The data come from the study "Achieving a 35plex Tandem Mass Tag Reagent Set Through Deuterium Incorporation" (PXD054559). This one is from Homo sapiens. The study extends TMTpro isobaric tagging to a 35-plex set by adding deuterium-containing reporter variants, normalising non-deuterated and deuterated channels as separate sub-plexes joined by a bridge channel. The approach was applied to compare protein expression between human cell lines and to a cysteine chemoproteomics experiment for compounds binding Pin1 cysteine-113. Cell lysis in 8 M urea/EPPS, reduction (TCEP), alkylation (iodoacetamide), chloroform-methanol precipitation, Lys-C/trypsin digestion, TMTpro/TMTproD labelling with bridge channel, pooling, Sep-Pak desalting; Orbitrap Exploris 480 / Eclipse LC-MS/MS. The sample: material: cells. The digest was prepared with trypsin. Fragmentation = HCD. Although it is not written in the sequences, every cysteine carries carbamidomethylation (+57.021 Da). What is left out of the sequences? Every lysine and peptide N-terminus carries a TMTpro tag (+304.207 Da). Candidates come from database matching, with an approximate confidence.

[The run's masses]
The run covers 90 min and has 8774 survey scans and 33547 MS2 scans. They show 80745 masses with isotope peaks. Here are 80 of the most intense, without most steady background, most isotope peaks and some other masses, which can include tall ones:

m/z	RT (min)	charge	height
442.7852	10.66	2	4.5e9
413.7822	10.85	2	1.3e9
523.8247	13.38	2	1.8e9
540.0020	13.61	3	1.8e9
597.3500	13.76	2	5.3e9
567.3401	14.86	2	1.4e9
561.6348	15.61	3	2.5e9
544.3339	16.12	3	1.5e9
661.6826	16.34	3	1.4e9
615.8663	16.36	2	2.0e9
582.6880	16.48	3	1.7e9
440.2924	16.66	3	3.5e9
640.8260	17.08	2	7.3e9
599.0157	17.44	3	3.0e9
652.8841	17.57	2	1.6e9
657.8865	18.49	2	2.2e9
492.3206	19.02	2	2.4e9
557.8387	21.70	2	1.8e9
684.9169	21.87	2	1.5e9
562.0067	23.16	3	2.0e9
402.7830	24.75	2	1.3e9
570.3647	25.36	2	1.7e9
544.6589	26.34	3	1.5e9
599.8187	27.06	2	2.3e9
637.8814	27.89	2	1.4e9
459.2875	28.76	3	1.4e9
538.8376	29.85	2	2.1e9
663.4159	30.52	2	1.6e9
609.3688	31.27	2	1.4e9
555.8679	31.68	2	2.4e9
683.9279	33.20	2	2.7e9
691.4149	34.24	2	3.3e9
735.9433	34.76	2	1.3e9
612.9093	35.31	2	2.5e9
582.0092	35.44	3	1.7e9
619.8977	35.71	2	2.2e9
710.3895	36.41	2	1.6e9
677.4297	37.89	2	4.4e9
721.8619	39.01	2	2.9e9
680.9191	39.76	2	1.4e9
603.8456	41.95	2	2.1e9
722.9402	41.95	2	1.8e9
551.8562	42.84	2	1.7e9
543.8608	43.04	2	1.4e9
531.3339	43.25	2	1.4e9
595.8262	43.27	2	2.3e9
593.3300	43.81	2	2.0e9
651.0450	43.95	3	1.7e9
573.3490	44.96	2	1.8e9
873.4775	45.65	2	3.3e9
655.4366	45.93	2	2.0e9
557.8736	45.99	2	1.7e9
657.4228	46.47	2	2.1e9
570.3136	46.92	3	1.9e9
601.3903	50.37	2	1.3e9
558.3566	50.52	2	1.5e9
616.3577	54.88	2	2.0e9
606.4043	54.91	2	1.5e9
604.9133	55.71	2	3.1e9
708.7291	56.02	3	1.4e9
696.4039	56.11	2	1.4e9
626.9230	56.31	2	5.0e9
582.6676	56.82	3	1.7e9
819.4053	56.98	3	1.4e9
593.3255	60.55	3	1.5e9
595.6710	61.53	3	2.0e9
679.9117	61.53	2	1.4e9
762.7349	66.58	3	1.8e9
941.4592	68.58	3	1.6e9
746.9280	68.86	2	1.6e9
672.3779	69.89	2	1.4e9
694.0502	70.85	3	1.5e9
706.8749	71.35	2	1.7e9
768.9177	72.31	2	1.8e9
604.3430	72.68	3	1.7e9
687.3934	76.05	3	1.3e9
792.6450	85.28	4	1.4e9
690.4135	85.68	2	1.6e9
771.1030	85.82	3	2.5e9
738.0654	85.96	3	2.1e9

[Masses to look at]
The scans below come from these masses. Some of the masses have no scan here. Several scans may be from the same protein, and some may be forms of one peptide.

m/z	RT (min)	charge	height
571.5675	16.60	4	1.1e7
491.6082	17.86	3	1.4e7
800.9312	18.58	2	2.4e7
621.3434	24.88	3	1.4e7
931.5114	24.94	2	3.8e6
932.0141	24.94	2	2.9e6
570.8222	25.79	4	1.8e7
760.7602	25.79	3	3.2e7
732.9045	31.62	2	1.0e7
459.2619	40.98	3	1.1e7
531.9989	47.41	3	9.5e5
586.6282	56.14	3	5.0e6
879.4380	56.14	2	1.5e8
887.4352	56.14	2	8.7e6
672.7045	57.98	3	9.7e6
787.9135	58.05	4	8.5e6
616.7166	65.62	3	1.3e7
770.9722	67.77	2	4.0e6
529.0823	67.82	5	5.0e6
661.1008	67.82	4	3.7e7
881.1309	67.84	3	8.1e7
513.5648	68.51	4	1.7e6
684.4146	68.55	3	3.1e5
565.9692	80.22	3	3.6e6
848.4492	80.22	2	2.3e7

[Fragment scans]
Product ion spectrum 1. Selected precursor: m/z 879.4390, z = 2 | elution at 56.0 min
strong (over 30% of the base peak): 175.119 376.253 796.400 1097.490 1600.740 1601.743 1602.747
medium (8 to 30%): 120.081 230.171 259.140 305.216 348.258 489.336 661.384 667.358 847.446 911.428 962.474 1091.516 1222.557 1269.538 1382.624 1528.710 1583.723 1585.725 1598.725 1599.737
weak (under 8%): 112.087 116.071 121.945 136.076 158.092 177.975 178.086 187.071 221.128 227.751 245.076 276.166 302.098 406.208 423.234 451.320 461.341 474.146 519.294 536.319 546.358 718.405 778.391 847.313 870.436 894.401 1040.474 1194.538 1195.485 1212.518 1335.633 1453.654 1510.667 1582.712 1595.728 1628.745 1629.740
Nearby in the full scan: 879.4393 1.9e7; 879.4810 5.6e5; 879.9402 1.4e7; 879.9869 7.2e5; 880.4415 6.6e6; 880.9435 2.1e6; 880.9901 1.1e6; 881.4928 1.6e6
Best candidate: AIGDGEDEMLFTR [99%]
Source protein: Insulin receptor substrate 4 (IRS4, O14654)
Ions assigned: 175.119 y1 | 276.166 y2 | 423.234 y3 | 536.319 y4 | 667.358 y5 | 796.400 y6 | 911.428 y7 | 1040.474 y8 | 1097.490 y9 | 1212.518 y10 | 1269.538 y11 | 1382.624 y12 | 376.253 b1 | 489.336 b2 | 546.358 b3 | 661.384 b4 | 718.405 b5 | 847.446 b6 | 962.474 b7 | 1091.516 b8 | 1222.557 b9 | 1335.633 b10 | 158.092 y1-NH3 | 259.140 y2-NH3 | 406.208 y3-NH3 | 519.294 y4-NH3 | 778.391 y6-H2O | 894.401 y7-NH3 | 1195.485 y10-NH3 | 348.258 a1 | 461.341 a2 | 870.436 precursor-H2O++ | 187.071 internal GE | 245.076 internal ED | 302.098 internal DGE | 112.087 immonium R-NH3 | 120.081 immonium F | 305.216 intact tag

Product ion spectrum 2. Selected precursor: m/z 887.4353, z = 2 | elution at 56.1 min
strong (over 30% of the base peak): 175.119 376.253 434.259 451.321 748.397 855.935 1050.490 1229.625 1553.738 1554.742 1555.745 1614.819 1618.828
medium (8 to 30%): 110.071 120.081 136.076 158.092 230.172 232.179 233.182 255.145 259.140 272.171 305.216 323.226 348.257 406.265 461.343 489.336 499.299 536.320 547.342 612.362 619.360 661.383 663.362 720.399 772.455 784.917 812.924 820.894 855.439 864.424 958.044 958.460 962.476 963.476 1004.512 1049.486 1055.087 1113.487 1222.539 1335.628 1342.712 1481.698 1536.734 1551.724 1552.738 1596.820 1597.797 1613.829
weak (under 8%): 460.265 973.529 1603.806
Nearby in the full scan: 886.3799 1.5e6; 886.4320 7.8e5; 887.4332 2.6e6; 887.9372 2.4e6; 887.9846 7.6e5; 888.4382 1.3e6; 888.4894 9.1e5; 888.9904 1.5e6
Compared with scan 1, the neutral mass is about 15.99 Da heavier. Shared peaks include scan 1's b1, b2, b4, b7, y1 and y4. Shifted by that mass: that scan's y9 to 1113.487.
Best candidate: AIGDGEDEM[+15.9949]LFTR [99%]
Source protein: Insulin receptor substrate 4 (IRS4, O14654)
Ions assigned: 175.119 y1 | 536.320 y4 | 1113.487 y9 | 376.253 b1 | 489.336 b2 | 661.383 b4 | 962.476 b7 | 158.092 y1-NH3 | 259.140 y2-NH3 | 619.360 y5-CH4SO | 748.397 y6-CH4SO | 1049.486 y9-CH4SO | 348.257 a1 | 461.343 a2 | 855.439 precursor-CH4SO++ | 120.081 immonium F | 305.216 intact tag

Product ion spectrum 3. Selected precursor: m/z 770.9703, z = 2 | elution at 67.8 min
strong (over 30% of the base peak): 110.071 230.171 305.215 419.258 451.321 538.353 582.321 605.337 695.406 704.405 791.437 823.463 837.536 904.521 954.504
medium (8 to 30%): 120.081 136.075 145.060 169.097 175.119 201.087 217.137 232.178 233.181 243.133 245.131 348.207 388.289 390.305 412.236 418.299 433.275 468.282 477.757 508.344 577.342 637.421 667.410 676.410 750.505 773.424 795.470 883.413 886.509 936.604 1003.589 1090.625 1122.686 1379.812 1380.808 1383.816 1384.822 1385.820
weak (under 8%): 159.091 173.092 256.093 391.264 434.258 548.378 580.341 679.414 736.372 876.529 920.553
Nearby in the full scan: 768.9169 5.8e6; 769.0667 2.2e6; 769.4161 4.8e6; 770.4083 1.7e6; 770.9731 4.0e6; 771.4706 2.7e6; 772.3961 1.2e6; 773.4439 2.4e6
Best candidate: NWVSLVSK [99%]
Source protein: Pre-mRNA-splicing factor SPF27 (BCAS2, O75934)
Ions assigned: 451.321 y1 | 538.353 y2 | 637.421 y3 | 750.505 y4 | 837.536 y5 | 936.604 y6 | 1122.686 y7 | 419.258 b1 | 605.337 b2 | 704.405 b3 | 791.437 b4 | 904.521 b5 | 1003.589 b6 | 1090.625 b7 | 773.424 b4-H2O | 886.509 b5-H2O | 391.264 a1 | 577.342 a2 | 676.410 a3 | 876.529 a5 | 159.091 immonium W | 305.215 intact tag

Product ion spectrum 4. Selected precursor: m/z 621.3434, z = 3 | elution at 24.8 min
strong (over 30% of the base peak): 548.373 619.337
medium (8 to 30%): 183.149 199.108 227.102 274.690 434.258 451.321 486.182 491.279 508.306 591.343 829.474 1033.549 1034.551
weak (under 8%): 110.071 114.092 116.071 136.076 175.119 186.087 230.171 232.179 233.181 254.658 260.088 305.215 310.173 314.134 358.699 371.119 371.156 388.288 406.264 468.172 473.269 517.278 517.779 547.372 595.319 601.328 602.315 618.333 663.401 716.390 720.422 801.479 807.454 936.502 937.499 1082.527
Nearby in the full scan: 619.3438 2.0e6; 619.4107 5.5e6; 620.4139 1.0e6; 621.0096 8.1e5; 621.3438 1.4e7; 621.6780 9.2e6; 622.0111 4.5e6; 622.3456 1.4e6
Best candidate: EGQPIPESGDPK [99%]
Source protein: Signal-induced proliferation-associated protein 1 (SIPA1, Q96FS4)
Ions assigned: 451.321 y1 | 548.373 y2 | 274.690 y2++ | 663.401 y3 | 720.422 y4 | 807.454 y5 | 936.502 y6 | 1033.549 y7 | 517.278 y7++ | 434.258 b1 | 491.279 b2 | 619.337 b3 | 716.390 b4 | 829.474 b5 | 473.269 b2-H2O | 601.328 b3-H2O | 602.315 b3-NH3 | 406.264 a1 | 591.343 a3 | 801.479 a5 | 186.087 internal GQ | 199.108 internal PE-CO | 227.102 internal PE | 260.088 internal SGD | 314.134 internal PES | 371.156 internal PESG | 486.182 internal PESGD | 305.215 intact tag | 517.779 y7++ iso1 | 937.499 y6 iso1 | 1034.551 y7 iso1

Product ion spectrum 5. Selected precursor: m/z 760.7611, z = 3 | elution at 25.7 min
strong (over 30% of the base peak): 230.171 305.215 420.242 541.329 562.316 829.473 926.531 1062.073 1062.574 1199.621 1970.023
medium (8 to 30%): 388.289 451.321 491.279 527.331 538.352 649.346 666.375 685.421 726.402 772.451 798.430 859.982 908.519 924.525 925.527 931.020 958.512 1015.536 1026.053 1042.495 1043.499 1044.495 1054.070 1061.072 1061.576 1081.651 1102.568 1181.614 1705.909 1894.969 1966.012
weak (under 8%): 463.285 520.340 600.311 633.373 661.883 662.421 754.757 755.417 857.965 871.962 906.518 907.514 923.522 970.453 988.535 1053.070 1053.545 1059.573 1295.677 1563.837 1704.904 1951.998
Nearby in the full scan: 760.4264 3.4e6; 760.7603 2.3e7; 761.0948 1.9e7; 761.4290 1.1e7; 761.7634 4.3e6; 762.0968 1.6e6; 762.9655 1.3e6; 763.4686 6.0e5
Best candidate: DAASKPSGEGSFSK [99%]
Source protein: Insulin receptor substrate 4 (IRS4, O14654)
Ions assigned: 451.321 y1 | 538.352 y2 | 685.421 y3 | 772.451 y4 | 829.473 y5 | 958.512 y6 | 1015.536 y7 | 1102.568 y8 | 1199.621 y9 | 600.311 y9++ | 859.982 y11++ | 931.020 y13++ | 420.242 b1 | 491.279 b2 | 562.316 b3 | 649.346 b4 | 1081.651 b5 | 541.329 b5++ | 633.373 b7++ | 661.883 b8++ | 726.402 b9++ | 798.430 b11++ | 871.962 b12++ | 520.340 y2-H2O | 755.417 y4-NH3 | 1181.614 y9-H2O | 463.285 a2 | 754.757 precursor-H2O+++ | 305.215 intact tag

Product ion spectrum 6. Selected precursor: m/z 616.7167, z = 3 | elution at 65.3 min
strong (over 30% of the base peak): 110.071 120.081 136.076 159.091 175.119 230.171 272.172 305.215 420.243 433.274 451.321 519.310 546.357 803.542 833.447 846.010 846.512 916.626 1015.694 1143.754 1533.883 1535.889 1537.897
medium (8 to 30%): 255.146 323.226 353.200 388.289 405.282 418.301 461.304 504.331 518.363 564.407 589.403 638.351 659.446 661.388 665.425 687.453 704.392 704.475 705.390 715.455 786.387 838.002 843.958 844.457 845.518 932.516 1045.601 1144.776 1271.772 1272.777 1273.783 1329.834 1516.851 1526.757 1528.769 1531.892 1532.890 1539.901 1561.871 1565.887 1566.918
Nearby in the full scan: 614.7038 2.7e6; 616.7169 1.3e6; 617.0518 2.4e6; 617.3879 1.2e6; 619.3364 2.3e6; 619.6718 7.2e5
Best candidate: DVWQVIVKPR [99%]
Source protein: Insulin receptor substrate 4 (IRS4, O14654)
Ions assigned: 175.119 y1 | 272.172 y2 | 704.475 y3 | 803.542 y4 | 916.626 y5 | 1015.694 y6 | 1143.754 y7 | 1329.834 y8 | 665.425 y8++ | 420.243 b1 | 519.310 b2 | 705.390 b3 | 833.447 b4 | 932.516 b5 | 1045.601 b6 | 255.146 y2-NH3 | 687.453 y3-NH3 | 159.091 immonium W | 305.215 intact tag

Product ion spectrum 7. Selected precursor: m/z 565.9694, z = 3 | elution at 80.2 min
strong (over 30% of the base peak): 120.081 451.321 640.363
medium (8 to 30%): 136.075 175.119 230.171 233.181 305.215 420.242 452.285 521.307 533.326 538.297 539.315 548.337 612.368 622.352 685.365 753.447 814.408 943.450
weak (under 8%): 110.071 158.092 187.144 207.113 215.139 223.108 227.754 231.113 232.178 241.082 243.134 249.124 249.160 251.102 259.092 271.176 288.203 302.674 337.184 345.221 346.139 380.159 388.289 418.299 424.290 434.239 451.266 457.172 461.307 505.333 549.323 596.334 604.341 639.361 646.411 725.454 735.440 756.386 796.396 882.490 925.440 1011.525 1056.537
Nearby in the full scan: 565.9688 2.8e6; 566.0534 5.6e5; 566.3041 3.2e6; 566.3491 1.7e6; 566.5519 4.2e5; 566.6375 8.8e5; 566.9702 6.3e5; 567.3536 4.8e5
Best candidate: FSTIEEFSYIR [99%]
Source protein: INO80 complex subunit C (INO80C, Q6PI98)
Ions assigned: 175.119 y1 | 288.203 y2 | 451.266 y3 | 538.297 y4 | 685.365 y5 | 814.408 y6 | 943.450 y7 | 1056.537 y8 | 452.285 b1 | 539.315 b2 | 640.363 b3 | 753.447 b4 | 882.490 b5 | 1011.525 b6 | 158.092 y1-NH3 | 271.176 y2-NH3 | 434.239 y3-NH3 | 796.396 y6-H2O | 925.440 y7-H2O | 521.307 b2-H2O | 622.352 b3-H2O | 735.440 b4-H2O | 424.290 a1 | 612.368 a3 | 725.454 a4 | 187.144 internal TI-CO | 215.139 internal TI | 223.108 internal SY-CO | 241.082 internal EE-H2O | 243.134 internal IE | 251.102 internal SY | 259.092 internal EE | 120.081 immonium F | 136.075 immonium Y | 305.215 intact tag

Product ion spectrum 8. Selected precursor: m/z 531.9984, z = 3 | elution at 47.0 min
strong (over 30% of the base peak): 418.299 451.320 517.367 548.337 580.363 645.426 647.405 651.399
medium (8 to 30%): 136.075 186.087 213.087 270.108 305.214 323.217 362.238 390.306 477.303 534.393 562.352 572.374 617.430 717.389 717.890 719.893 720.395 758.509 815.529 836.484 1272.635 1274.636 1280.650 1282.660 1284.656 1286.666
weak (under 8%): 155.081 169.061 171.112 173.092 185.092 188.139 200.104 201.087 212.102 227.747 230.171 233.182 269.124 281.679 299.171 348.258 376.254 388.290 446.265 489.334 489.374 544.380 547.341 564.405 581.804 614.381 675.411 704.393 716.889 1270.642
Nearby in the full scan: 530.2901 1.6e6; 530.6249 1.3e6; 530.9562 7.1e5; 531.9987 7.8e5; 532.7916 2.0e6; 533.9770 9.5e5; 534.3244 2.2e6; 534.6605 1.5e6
Best candidate: LVQLGQAEK [99%]
Source protein: Ubiquinone biosynthesis protein COQ9, mitochondrial (COQ9, O75208)
Ions assigned: 451.320 y1 | 580.363 y2 | 651.399 y3 | 836.484 y5 | 418.299 b1 | 517.367 b2 | 645.426 b3 | 758.509 b4 | 815.529 b5 | 562.352 y2-H2O | 281.679 y2-H2O++ | 390.306 a1 | 489.374 a2 | 617.430 a3 | 171.112 internal LG | 173.092 internal AE-CO | 186.087 internal GQ | 200.104 internal QA | 201.087 internal AE | 299.171 internal QLG | 305.214 intact tag

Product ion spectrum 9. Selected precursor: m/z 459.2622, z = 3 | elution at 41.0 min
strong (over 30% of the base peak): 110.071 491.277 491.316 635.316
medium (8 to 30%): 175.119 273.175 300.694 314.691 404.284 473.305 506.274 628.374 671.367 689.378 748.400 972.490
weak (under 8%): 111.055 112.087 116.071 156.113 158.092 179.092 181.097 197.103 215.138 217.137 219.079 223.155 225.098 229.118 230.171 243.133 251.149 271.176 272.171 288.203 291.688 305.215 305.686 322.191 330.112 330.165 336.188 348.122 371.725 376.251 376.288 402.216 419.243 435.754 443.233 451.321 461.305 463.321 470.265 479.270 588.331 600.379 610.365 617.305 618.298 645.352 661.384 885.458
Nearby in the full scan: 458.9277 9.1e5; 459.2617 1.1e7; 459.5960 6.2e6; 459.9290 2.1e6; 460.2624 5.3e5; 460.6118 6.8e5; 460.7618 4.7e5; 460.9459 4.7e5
Best candidate: VSHLESMLR [99%]
Source protein: Signal-induced proliferation-associated protein 1 (SIPA1, Q96FS4)
Ions assigned: 175.119 y1 | 288.203 y2 | 419.243 y3 | 506.274 y4 | 635.316 y5 | 748.400 y6 | 885.458 y7 | 443.233 y7++ | 972.490 y8 | 404.284 b1 | 491.316 b2 | 628.374 b3 | 314.691 b3++ | 435.754 b5++ | 479.270 b6++ | 158.092 y1-NH3 | 271.176 y2-NH3 | 402.216 y3-NH3 | 617.305 y5-H2O | 473.305 b2-H2O | 610.365 b3-H2O | 305.686 b3-H2O++ | 470.265 b6-H2O++ | 376.288 a1 | 463.321 a2 | 600.379 a3 | 197.103 internal SH-CO | 215.138 internal LE-CO | 219.079 internal SM | 223.155 internal HL-CO | 225.098 internal SH | 243.133 internal LE | 251.149 internal HL | 330.112 internal ESM-H2O | 330.165 internal LES | 348.122 internal ESM | 110.071 immonium H | 112.087 immonium R-NH3 | 305.215 intact tag

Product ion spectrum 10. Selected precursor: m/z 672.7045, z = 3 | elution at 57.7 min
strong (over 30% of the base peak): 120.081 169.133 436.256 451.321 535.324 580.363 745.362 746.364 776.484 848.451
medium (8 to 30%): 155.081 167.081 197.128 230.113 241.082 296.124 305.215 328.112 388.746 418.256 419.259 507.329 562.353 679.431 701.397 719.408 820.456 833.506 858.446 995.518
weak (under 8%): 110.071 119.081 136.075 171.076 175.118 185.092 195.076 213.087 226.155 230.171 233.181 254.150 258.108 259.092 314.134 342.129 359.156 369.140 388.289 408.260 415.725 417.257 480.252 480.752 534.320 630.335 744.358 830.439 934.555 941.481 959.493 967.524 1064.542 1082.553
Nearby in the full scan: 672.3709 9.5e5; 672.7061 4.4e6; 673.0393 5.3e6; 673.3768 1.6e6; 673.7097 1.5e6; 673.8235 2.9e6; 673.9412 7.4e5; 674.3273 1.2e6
Best candidate: MVPSEFSTGPVEK [99%]
Source protein: INO80 complex subunit C (INO80C, Q6PI98)
Ions assigned: 451.321 y1 | 580.363 y2 | 679.431 y3 | 776.484 y4 | 388.746 y4++ | 833.506 y5 | 417.257 y5++ | 934.555 y6 | 436.256 b1 | 535.324 b2 | 719.408 b4 | 848.451 b5 | 995.518 b6 | 1082.553 b7 | 562.353 y2-H2O | 701.397 b4-H2O | 830.439 b5-H2O | 1064.542 b7-H2O | 408.260 a1 | 507.329 a2 | 820.456 a5 | 967.524 a6 | 155.081 internal GP | 167.081 internal PS-H2O | 169.133 internal VP-CO | 185.092 internal PS | 197.128 internal VP | 254.150 internal GPV | 296.124 internal PSE-H2O | 314.134 internal PSE | 120.081 immonium F | 305.215 intact tag

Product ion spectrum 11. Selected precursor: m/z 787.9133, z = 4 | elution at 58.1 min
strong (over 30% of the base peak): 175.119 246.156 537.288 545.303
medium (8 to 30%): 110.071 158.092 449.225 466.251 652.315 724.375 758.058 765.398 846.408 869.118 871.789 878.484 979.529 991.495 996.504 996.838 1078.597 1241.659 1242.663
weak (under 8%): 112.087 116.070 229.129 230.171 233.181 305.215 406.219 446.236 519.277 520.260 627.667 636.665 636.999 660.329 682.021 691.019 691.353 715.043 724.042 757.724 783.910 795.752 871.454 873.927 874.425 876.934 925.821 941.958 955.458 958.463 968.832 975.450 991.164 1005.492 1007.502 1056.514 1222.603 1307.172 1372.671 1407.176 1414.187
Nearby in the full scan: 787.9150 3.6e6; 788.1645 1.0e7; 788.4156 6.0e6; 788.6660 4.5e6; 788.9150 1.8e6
Best candidate: no peptide assigned

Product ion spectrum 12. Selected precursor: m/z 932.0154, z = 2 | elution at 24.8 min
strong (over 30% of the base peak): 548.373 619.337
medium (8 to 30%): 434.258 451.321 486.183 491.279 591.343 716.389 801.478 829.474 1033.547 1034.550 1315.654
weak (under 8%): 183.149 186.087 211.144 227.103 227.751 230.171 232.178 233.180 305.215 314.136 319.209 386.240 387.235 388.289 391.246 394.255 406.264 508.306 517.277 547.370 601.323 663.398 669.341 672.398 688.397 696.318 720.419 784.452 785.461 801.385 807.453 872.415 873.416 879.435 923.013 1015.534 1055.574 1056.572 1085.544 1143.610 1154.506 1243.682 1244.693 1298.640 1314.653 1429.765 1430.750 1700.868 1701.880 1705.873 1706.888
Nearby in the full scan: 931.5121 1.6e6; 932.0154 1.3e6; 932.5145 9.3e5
Best candidate: EGQPIPESGDPK with an M+1 precursor [99%]
Source protein: Signal-induced proliferation-associated protein 1 (SIPA1, Q96FS4)
Ions assigned: 451.321 y1 | 548.373 y2 | 663.398 y3 | 720.419 y4 | 807.453 y5 | 1033.547 y7 | 517.277 y7++ | 1243.682 y9 | 434.258 b1 | 491.279 b2 | 619.337 b3 | 716.389 b4 | 829.474 b5 | 1055.574 b7 | 1314.653 b10 | 1015.534 y7-H2O | 601.323 b3-H2O | 406.264 a1 | 591.343 a3 | 688.397 a4 | 801.478 a5 | 183.149 internal PI-CO | 186.087 internal GQ | 211.144 internal PI | 227.103 internal PE | 314.136 internal PES | 486.183 internal PESGD | 305.215 intact tag | 1034.550 y7 iso1 | 1056.572 b7 iso1 | 1244.693 y9 iso1 | 1315.654 b10 iso1

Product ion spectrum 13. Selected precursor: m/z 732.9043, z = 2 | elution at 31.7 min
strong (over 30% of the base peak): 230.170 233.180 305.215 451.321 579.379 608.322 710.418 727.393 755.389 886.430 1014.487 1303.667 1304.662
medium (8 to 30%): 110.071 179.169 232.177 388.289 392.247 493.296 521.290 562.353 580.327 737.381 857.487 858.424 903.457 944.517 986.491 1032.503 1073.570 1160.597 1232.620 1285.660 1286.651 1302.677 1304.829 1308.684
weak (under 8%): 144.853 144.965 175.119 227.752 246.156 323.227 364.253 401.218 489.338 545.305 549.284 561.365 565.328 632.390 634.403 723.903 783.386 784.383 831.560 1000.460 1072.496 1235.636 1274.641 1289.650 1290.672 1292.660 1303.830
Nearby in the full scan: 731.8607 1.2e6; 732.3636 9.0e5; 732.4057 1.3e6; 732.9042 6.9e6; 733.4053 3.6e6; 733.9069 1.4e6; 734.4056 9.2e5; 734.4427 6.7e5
Best candidate: SESFMQK [99%]
Source protein: Hsp90 co-chaperone Cdc37-like 1 (CDC37L1, Q7L3B6)
Ions assigned: 451.321 y1 | 579.379 y2 | 710.418 y3 | 857.487 y4 | 944.517 y5 | 1073.570 y6 | 392.247 b1 | 521.290 b2 | 608.322 b3 | 755.389 b4 | 886.430 b5 | 1014.487 b6 | 561.365 y2-H2O | 562.353 y2-NH3 | 737.381 b4-H2O | 364.253 a1 | 493.296 a2 | 580.327 a3 | 727.393 a4 | 986.491 a6 | 723.903 precursor-H2O++ | 305.215 intact tag

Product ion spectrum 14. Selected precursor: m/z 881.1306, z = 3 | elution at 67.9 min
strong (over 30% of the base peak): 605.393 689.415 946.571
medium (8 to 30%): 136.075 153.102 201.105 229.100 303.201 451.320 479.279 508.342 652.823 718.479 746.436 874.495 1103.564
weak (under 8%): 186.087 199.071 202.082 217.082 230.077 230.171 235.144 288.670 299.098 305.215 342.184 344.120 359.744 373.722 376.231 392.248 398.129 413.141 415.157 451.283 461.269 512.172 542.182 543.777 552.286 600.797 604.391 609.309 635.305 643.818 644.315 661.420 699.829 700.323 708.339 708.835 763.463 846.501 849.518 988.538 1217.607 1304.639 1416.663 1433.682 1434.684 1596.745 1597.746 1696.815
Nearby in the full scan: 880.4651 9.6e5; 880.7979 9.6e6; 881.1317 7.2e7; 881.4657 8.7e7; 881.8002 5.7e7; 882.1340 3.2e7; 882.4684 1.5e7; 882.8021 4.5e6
Best candidate: SSPLGQNDNSEYVPMLPGK [99%]
Source protein: Insulin receptor substrate 4 (IRS4, O14654)
Ions assigned: 451.320 y1 | 508.342 y2 | 605.393 y3 | 303.201 y3++ | 718.479 y4 | 359.744 y4++ | 849.518 y5 | 946.571 y6 | 392.248 b1 | 479.279 b2 | 689.415 b4 | 746.436 b5 | 874.495 b6 | 988.538 b7 | 1103.564 b8 | 1217.607 b9 | 1304.639 b10 | 1433.682 b11 | 1596.745 b12 | 461.269 b2-H2O | 1416.663 b11-NH3 | 451.283 a2 | 661.420 a4 | 846.501 a6 | 186.087 internal GQ | 199.071 internal SE-H2O | 201.105 internal PM-CO | 202.082 internal NS | 217.082 internal SE | 229.100 internal PM | 230.077 internal ND | 342.184 internal PML | 344.120 internal NDN | 415.157 internal GQND | 136.075 immonium Y | 305.215 intact tag | 1434.684 b11 iso1 | 1597.746 b12 iso1

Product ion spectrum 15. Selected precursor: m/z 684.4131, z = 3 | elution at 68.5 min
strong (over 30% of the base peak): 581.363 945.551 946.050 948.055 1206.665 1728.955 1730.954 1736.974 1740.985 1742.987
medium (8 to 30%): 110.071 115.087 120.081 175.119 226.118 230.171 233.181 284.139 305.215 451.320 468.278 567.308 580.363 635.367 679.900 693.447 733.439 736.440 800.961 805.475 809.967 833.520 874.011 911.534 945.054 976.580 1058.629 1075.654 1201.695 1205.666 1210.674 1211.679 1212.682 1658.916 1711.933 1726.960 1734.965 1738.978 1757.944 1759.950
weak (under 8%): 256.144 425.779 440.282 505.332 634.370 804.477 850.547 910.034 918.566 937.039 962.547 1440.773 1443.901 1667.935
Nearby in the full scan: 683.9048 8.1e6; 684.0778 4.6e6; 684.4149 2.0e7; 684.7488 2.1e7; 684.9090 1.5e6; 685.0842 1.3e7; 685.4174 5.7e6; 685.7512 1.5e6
Best candidate: YLIRPQPWLEK [99%]
Source protein: Alpha-(1,6)-fucosyltransferase (FUT8, Q9BYC5)
Ions assigned: 451.320 y1 | 580.363 y2 | 693.447 y3 | 976.580 y5 | 1201.695 y7 | 468.278 b1 | 581.363 b2 | 850.547 b4 | 425.779 b4++ | 1075.654 b6 | 679.900 b8++ | 736.440 b9++ | 800.961 b10++ | 833.520 b4-NH3 | 1058.629 b6-NH3 | 440.282 a1 | 305.215 intact tag

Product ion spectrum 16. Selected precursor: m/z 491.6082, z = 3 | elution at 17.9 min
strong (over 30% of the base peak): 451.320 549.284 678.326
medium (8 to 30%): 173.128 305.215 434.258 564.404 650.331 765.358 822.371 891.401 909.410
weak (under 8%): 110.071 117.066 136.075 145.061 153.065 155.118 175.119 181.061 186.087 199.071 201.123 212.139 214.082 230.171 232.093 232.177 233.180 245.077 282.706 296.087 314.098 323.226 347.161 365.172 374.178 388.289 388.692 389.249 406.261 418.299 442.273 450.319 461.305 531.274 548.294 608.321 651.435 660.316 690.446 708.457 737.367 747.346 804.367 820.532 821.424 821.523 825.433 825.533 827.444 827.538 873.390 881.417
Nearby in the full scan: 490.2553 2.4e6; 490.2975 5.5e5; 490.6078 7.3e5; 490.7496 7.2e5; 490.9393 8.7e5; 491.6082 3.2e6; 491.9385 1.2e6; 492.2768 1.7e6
Best candidate: EDESGSLK [99%]
Source protein: General transcription factor IIH subunit 2-like protein (GTF2H2C, Q6P1K8) (or a close relative)
Ions assigned: 451.320 y1 | 564.404 y2 | 282.706 y2++ | 651.435 y3 | 708.457 y4 | 434.258 b1 | 549.284 b2 | 678.326 b3 | 765.358 b4 | 909.410 b6 | 690.446 y4-H2O | 531.274 b2-H2O | 660.316 b3-H2O | 747.346 b4-H2O | 804.367 b5-H2O | 891.401 b6-H2O | 406.261 a1 | 650.331 a3 | 737.367 a4 | 881.417 a6 | 117.066 internal SG-CO | 145.061 internal SG | 173.128 internal SL-CO | 201.123 internal SL | 214.082 internal SGS-H2O | 232.093 internal SGS | 245.077 internal DE | 305.215 intact tag

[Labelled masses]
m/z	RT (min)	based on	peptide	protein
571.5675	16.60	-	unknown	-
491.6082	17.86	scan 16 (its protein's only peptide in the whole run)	EDESGSLK	GTF2H2C (or a close relative) (rests on one peptide)
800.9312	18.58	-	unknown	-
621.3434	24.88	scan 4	EGQPIPESGDPK	SIPA1
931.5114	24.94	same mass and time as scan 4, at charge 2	EGQPIPESGDPK	SIPA1
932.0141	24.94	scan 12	EGQPIPESGDPK with an M+1 precursor	SIPA1
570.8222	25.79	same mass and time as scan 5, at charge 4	DAASKPSGEGSFSK	IRS4
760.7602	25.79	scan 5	DAASKPSGEGSFSK	IRS4
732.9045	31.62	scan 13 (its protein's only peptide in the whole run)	SESFMQK	CDC37L1 (rests on one peptide)
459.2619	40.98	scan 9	VSHLESMLR	SIPA1
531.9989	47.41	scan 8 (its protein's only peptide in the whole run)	LVQLGQAEK	COQ9 (rests on one peptide)
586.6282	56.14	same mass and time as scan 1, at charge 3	AIGDGEDEMLFTR	IRS4
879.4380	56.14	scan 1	AIGDGEDEMLFTR	IRS4
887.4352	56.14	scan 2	AIGDGEDEM[+15.9949]LFTR	IRS4
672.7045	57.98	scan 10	MVPSEFSTGPVEK	INO80C
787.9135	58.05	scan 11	unknown	-
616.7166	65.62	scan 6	DVWQVIVKPR	IRS4
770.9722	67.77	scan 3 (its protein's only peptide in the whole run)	NWVSLVSK	BCAS2 (rests on one peptide)
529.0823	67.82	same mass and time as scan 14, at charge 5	SSPLGQNDNSEYVPMLPGK	IRS4
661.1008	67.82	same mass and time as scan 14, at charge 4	SSPLGQNDNSEYVPMLPGK	IRS4
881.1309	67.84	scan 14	SSPLGQNDNSEYVPMLPGK	IRS4
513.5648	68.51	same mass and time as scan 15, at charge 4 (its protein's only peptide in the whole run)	YLIRPQPWLEK	FUT8 (rests on one peptide)
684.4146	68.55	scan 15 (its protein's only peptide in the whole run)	YLIRPQPWLEK	FUT8 (rests on one peptide)
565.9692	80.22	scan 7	FSTIEEFSYIR	INO80C
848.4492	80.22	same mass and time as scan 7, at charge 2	FSTIEEFSYIR	INO80C

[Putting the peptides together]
- Scans 1, 2, 5, 6 and 14: 4 peptides of Insulin receptor substrate 4 (IRS4, O14654). These scans cover residues 233-242, 385-397, 817-835 and 853-866 of its 1257 residues.
- Scans 4, 9 and 12: 2 peptides of Signal-induced proliferation-associated protein 1 (SIPA1, Q96FS4). These scans cover residues 949-960 and 978-986 of its 1042 residues.
- Scans 7 and 10: 2 peptides of INO80 complex subunit C (INO80C, Q6PI98). These scans cover residues 64-76 and 161-171 of its 192 residues.